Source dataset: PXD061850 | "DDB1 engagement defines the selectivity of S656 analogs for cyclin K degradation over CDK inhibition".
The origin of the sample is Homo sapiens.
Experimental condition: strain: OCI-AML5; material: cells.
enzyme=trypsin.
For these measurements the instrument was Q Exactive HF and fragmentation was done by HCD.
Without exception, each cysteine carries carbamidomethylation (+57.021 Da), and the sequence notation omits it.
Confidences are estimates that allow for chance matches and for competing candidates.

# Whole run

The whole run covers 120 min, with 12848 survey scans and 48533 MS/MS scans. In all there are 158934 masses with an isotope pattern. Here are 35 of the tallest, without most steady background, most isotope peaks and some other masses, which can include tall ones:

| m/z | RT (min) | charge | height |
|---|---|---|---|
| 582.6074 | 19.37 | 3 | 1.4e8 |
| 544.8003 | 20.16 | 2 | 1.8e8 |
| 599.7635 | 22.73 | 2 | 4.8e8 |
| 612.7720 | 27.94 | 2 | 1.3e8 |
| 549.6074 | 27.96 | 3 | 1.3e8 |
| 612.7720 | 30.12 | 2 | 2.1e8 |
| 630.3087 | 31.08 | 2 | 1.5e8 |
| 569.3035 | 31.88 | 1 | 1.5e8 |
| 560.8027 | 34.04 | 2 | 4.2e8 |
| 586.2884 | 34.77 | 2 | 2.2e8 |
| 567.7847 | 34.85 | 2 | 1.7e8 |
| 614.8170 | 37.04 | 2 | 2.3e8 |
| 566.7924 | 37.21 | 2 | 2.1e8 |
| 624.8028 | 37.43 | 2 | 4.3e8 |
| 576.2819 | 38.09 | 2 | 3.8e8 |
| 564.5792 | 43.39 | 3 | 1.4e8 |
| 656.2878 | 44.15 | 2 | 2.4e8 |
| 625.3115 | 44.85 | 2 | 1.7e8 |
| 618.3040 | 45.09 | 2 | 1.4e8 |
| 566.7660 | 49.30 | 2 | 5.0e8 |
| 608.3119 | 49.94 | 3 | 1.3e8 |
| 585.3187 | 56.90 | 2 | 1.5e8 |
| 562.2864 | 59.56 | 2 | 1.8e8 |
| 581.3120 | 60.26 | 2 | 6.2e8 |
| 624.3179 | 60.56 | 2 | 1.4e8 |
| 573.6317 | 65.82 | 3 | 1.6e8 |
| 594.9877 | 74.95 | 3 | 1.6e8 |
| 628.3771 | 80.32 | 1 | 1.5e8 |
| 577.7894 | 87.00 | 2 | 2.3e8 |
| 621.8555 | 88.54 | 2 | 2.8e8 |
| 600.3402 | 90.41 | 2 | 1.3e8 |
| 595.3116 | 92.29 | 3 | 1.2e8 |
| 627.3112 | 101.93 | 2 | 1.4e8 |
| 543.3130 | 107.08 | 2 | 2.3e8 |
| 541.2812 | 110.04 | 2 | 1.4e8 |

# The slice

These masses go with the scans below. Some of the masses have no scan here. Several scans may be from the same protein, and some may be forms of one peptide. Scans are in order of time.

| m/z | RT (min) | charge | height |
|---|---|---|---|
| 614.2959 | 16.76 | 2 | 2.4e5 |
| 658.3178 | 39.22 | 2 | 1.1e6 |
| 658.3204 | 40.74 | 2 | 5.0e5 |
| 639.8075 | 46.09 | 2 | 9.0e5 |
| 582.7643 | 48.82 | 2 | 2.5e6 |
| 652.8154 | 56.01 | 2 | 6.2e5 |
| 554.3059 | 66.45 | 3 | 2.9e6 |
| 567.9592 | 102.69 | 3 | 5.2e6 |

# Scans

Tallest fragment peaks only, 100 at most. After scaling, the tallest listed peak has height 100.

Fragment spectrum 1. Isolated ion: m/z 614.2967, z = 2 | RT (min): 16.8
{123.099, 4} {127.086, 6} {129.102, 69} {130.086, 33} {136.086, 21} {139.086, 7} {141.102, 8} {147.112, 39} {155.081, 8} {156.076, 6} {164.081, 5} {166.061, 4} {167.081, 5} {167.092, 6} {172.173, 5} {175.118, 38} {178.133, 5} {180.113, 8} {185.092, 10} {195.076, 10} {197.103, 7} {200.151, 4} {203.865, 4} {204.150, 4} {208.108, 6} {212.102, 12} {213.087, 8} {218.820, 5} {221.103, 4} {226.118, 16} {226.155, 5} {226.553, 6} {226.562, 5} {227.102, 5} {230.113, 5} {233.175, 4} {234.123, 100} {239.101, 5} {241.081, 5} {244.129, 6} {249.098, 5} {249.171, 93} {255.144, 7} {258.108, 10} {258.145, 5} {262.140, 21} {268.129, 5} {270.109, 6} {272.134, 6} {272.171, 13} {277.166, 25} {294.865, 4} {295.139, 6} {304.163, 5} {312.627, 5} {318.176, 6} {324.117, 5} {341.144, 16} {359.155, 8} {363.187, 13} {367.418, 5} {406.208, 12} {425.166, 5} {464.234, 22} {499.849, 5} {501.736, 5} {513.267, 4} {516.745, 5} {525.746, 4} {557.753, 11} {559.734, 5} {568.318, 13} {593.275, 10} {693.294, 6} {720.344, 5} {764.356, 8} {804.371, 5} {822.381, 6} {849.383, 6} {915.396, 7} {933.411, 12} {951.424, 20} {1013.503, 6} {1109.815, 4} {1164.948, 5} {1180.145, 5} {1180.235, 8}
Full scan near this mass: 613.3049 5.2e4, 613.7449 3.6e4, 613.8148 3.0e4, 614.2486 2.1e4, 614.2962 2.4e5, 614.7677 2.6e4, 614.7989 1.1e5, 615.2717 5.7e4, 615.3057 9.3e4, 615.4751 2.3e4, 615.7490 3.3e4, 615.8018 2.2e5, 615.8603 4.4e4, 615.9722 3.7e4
Ranked matches: {"(+26)-IHETQETTDK": "85%"}
From: MORC family CW-type zinc finger protein 3 (MORC3, Q14149)
Peak assignments: 147.11 y1 | 262.14 y2 | 363.19 y3 | 464.23 y4 | 593.28 y5 | 822.38 y7 | 951.42 y8 | 277.17 b2 | 406.21 b3 | 764.36 b6 | 129.10 y1-H2O | 130.09 y1-NH3 | 244.13 y2-H2O | 804.37 y7-H2O | 933.41 y8-H2O | 249.17 a2 | 341.14 internal ETQ-H2O | 359.16 internal ETQ

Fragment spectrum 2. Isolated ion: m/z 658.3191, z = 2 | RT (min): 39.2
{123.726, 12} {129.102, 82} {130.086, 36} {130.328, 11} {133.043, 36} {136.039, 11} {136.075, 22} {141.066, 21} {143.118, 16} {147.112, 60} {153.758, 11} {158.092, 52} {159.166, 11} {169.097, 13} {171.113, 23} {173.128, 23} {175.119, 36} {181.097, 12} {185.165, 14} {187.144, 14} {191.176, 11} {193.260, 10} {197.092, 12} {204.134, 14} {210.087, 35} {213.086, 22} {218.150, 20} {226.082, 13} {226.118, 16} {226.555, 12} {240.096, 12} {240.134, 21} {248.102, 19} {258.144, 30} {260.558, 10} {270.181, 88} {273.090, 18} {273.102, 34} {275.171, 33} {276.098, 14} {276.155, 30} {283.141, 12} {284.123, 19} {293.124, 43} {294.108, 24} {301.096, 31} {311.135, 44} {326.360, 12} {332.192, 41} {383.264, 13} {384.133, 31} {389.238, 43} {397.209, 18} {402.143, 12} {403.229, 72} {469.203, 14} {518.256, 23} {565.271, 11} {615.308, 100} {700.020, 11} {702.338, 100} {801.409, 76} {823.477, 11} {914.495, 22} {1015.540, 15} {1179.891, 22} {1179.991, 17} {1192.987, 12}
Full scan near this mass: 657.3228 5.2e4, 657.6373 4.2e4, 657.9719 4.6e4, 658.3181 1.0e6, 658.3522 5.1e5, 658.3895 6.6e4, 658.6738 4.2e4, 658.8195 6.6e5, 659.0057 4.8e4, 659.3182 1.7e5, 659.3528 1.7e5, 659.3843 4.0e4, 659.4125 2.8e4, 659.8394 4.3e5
Ranked matches: {"(+26)-NCTIVSPDAGGAK": "90%"}
From: Ribose-phosphate pyrophosphokinase 1 (PRPS1, P60891)
Peak assignments: 147.11 y1 | 218.15 y2 | 275.17 y3 | 332.19 y4 | 403.23 y5 | 518.26 y6 | 615.31 y7 | 702.34 y8 | 801.41 y9 | 914.50 y10 | 1015.54 y11 | 141.07 b1 | 301.10 b2 | 402.14 b3 | 129.10 y1-H2O | 130.09 y1-NH3 | 258.14 y3-NH3 | 384.13 b3-H2O | 273.10 a2 | 213.09 internal PD | 284.12 internal PDA | 469.20 internal PDAGGA | 133.04 immonium C(cam)

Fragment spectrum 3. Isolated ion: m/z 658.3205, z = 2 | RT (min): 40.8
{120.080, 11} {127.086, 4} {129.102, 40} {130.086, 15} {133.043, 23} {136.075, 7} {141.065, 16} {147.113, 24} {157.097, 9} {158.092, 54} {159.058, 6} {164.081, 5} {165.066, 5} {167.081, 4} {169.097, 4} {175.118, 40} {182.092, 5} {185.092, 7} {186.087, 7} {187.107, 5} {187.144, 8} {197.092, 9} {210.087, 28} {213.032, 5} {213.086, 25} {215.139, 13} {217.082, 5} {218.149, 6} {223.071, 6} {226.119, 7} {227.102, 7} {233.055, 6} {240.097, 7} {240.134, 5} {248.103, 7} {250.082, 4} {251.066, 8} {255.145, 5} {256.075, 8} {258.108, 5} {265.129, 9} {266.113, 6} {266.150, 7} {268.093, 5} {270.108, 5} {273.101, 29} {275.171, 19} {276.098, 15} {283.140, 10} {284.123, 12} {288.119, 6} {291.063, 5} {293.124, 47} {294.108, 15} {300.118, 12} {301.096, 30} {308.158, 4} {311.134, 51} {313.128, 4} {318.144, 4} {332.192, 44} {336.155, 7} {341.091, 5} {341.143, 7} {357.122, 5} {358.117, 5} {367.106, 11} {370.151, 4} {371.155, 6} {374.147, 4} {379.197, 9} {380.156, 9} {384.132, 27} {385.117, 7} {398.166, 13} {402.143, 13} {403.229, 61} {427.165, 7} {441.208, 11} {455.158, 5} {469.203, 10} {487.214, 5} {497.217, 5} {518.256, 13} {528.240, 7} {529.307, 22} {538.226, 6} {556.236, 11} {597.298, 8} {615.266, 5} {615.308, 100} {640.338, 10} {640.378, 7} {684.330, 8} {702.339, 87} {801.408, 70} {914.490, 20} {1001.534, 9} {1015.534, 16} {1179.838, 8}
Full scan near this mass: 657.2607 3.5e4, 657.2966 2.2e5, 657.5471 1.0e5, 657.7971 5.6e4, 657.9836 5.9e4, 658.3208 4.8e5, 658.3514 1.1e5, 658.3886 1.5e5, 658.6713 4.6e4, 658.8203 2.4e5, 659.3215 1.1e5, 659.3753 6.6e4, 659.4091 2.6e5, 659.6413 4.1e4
The same precursor as scan 2, but 2 min later. The peaks in common include scan 2's y4, y5, y6, y7, y8, y9, y10 and y11.
Ranked matches: {"(+26)-NCTIVSPDAGGAK": "90%"}
From: Ribose-phosphate pyrophosphokinase 1 (PRPS1, P60891)
Peak assignments: 147.11 y1 | 218.15 y2 | 275.17 y3 | 332.19 y4 | 403.23 y5 | 518.26 y6 | 615.31 y7 | 308.16 y7^2+ | 702.34 y8 | 801.41 y9 | 914.49 y10 | 1015.53 y11 | 141.07 b1 | 301.10 b2 | 402.14 b3 | 129.10 y1-H2O | 130.09 y1-NH3 | 597.30 y7-H2O | 684.33 y8-H2O | 384.13 b3-H2O | 385.12 b3-NH3 | 497.22 b4-H2O | 273.10 a2 | 374.15 a3 | 157.10 internal SP-CO | 167.08 internal SP-H2O | 169.10 internal VS-H2O | 185.09 internal SP | 186.09 internal AGG | 187.11 internal VS | 187.14 internal TI-CO | 213.09 internal PD | 215.14 internal TI | 284.12 internal PDA | 300.12 internal SPD | 341.14 internal PDAG | 371.16 internal SPDA | 398.17 internal PDAGG | 469.20 internal PDAGGA | 133.04 immonium C(cam)

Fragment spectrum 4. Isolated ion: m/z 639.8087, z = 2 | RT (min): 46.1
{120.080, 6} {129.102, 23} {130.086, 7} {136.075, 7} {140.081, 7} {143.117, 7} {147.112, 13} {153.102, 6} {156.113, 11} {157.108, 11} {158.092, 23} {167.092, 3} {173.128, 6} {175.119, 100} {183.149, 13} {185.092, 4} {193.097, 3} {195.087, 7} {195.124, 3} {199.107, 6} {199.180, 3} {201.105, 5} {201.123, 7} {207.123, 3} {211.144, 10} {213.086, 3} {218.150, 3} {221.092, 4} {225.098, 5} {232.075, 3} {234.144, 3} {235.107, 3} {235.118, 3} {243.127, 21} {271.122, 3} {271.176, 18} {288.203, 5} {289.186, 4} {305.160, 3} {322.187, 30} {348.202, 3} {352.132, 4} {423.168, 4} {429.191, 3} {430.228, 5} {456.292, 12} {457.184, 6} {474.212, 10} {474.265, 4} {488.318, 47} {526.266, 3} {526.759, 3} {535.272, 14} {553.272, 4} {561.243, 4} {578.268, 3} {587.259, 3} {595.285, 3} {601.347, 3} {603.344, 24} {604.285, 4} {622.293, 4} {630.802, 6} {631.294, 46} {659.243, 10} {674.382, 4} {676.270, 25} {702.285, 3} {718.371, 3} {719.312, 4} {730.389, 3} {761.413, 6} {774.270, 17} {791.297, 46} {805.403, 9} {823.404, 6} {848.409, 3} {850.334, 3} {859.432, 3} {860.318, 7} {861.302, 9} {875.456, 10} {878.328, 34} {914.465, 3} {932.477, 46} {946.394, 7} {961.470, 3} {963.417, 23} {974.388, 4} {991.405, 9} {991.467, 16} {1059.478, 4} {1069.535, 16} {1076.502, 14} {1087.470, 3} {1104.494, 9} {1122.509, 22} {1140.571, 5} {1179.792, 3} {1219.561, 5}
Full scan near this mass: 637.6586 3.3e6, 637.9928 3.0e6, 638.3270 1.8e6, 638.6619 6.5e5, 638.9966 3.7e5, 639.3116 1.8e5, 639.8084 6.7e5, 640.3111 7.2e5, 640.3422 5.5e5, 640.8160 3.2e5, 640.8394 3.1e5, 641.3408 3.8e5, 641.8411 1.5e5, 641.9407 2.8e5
Ranked matches: {"RMGESDDSILR": "99%"}
From: Small ribosomal subunit protein eS21 (RPS21, P63220)
Peak assignments: 175.12 y1 | 288.20 y2 | 488.32 y4 | 603.34 y5 | 718.37 y6 | 805.40 y7 | 991.47 y9 | 1122.51 y10 | 474.21 b4 | 561.24 b5 | 676.27 b6 | 791.30 b7 | 878.33 b8 | 991.41 b9 | 1104.49 b10 | 157.11 y1-H2O | 158.09 y1-NH3 | 271.18 y2-NH3 | 271.12 b2-NH3 | 457.18 b4-NH3 | 659.24 b6-NH3 | 774.27 b7-NH3 | 860.32 b8-H2O | 861.30 b8-NH3 | 974.39 b9-NH3 | 1087.47 b10-NH3 | 850.33 a8 | 963.42 a9 | 1076.50 a10 | 630.80 precursor-H2O^2+ | 631.29 precursor-NH3^2+ | 173.13 internal SI-CO | 201.12 internal SI

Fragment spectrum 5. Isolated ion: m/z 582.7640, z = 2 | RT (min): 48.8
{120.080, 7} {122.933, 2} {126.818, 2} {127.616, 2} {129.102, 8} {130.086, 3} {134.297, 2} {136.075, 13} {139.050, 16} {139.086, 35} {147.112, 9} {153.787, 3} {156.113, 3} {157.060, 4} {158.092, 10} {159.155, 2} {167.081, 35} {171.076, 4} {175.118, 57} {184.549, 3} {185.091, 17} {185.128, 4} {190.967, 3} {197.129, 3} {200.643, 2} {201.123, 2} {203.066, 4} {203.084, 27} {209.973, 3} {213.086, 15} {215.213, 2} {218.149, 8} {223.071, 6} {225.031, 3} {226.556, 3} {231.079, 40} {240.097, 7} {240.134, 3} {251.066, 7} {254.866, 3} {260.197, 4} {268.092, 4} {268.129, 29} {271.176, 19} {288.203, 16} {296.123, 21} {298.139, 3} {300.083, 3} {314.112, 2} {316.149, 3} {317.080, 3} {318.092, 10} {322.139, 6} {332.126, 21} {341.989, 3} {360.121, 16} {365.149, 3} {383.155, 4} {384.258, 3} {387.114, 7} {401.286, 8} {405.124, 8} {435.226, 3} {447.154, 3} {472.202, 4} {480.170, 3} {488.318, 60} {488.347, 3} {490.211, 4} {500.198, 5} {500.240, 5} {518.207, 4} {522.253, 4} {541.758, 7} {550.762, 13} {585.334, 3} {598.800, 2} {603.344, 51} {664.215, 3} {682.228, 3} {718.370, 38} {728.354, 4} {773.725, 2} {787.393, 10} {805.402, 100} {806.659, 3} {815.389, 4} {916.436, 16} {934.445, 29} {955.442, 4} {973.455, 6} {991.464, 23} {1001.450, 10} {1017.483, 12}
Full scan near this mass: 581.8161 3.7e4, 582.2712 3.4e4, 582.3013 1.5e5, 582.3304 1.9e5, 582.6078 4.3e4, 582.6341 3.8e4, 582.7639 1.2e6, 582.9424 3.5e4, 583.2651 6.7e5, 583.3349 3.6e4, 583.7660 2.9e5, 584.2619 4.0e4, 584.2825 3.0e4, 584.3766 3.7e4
Relative to scan 4, this peptide measures about 114.09 Da lighter. Shared peaks include that scan's y1, y2, y4, y5, y6, y7 and y9. Shifted by that mass: scan 4's b4 to 360.12 (b3 here), b5 to 447.15 (b4 here).
Ranked matches: {"(+26)-M(ox)GESDDSILR": "90%"}
From: Small ribosomal subunit protein eS21 (RPS21, P63220)
Peak assignments: 175.12 y1 | 288.20 y2 | 401.29 y3 | 488.32 y4 | 603.34 y5 | 718.37 y6 | 805.40 y7 | 934.45 y8 | 991.46 y9 | 231.08 b2 | 360.12 b3 | 447.15 b4 | 158.09 y1-NH3 | 271.18 y2-NH3 | 384.26 y3-NH3 | 585.33 y5-H2O | 787.39 y7-H2O | 916.44 y8-H2O | 973.46 y9-H2O | 167.08 b2-CH4SO | 296.12 b3-CH4SO | 383.16 b4-CH4SO | 203.08 a2 | 332.13 a3 | 550.76 precursor-CH4SO^2+ | 201.12 internal SI | 203.07 internal SD | 298.14 internal DSI-H2O | 300.08 internal SDD-H2O | 316.15 internal DSI | 318.09 internal SDD | 405.12 internal SDDS

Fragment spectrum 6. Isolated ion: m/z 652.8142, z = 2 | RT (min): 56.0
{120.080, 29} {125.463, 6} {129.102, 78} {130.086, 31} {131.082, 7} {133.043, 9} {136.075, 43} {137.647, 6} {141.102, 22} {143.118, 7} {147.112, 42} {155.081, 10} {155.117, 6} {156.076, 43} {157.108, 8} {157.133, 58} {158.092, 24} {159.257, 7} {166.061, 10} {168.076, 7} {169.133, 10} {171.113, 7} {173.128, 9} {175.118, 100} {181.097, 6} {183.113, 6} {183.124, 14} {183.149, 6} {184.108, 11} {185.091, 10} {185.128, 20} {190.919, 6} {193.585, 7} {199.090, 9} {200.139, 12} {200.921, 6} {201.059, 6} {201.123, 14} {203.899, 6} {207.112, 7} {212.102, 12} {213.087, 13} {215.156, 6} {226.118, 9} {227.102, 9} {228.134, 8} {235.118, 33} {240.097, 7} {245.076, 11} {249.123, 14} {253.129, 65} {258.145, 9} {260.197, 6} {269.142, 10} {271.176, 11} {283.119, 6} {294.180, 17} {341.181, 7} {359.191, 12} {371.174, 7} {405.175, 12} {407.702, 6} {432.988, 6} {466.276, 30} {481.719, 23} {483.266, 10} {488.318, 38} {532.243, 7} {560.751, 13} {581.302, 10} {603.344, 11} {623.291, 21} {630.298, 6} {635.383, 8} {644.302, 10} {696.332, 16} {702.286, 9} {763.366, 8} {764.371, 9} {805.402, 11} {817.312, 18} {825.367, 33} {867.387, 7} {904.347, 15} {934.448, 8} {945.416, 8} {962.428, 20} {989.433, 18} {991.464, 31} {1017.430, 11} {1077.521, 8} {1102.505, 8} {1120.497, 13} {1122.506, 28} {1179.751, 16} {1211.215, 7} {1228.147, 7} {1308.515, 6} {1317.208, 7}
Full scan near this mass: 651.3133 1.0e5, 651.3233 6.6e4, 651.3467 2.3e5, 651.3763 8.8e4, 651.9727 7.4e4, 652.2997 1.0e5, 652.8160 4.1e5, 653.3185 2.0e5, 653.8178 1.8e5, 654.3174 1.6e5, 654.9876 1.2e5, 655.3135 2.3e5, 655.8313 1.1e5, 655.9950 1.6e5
Compared with scan 4, this peptide measures about 26.01 Da heavier. The peaks in common include scan 4's y1, y4, y5, y7, y9 and y10. Moved by the same mass: scan 4's b6 to 702.29, b7 to 817.31, b8 to 904.35, b9 to 1017.43.
Ranked matches: {"(+26)-RMGESDDSILR": "80%"}
From: Small ribosomal subunit protein eS21 (RPS21, P63220), if the peptide is right
Peak assignments: 175.12 y1 | 488.32 y4 | 603.34 y5 | 805.40 y7 | 934.45 y8 | 991.46 y9 | 1122.51 y10 | 183.12 b1 | 702.29 b6 | 817.31 b7 | 904.35 b8 | 1017.43 b9 | 157.11 y1-H2O | 158.09 y1-NH3 | 271.18 y2-NH3 | 989.43 a9 | 644.30 precursor-NH3^2+

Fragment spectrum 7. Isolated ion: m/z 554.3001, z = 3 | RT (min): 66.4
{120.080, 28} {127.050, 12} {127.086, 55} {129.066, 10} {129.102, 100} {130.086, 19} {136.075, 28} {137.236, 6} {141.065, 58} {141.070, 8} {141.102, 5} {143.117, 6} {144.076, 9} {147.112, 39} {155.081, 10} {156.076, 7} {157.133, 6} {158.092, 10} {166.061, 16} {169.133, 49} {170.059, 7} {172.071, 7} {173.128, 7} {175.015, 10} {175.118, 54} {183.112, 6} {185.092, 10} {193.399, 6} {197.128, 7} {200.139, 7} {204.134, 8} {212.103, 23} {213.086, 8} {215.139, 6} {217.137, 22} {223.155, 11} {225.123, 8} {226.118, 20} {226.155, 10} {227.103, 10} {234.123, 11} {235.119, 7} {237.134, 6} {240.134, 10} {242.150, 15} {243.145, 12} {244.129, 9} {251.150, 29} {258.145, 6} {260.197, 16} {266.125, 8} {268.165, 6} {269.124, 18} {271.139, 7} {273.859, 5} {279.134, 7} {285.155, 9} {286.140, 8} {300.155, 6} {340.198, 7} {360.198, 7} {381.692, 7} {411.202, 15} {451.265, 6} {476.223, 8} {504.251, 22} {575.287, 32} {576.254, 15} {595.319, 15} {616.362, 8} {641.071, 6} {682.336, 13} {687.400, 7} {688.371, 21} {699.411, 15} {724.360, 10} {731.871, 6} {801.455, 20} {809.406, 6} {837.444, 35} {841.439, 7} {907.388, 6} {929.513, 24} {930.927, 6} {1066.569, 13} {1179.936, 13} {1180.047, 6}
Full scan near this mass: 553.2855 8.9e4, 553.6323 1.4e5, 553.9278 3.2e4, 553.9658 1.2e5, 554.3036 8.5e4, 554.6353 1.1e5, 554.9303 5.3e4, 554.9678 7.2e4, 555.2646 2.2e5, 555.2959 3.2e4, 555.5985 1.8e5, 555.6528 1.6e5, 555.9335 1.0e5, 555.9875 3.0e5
Ranked matches: {"(+26)-GGAGVQVHQLLAGSGGAR": "90%"}
From: E3 ISG15--protein ligase HERC5 (HERC5, Q9UII4)
Peak assignments: 175.12 y1 | 360.20 y4 | 504.25 y6 | 575.29 y7 | 688.37 y8 | 801.46 y9 | 929.51 y10 | 1066.57 y11 | 141.07 b2 | 212.10 b3 | 269.12 b4 | 595.32 b7 | 158.09 y1-NH3 | 242.15 internal LAG | 285.16 internal GVQ

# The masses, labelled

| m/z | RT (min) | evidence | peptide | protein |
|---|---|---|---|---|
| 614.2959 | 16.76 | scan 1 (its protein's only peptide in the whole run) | (+26)-IHETQETTDK | MORC3 (rests on one peptide) |
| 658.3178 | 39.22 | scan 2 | (+26)-NCTIVSPDAGGAK | PRPS1 |
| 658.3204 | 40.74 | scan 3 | (+26)-NCTIVSPDAGGAK | PRPS1 |
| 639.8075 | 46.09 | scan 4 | RMGESDDSILR | RPS21 |
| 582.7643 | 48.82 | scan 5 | (+26)-M(ox)GESDDSILR | RPS21 |
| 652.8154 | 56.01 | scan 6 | (+26)-RMGESDDSILR (uncertain) | RPS21, if the peptide is right |
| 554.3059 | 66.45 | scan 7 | (+26)-GGAGVQVHQLLAGSGGAR | HERC5 |
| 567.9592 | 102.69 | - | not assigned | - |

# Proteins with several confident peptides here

- Scans 4 and 5: 2 peptides of Small ribosomal subunit protein eS21 (RPS21, P63220). These scans cover residues 61-71 of its 83 residues. Scan 6 may belong here too.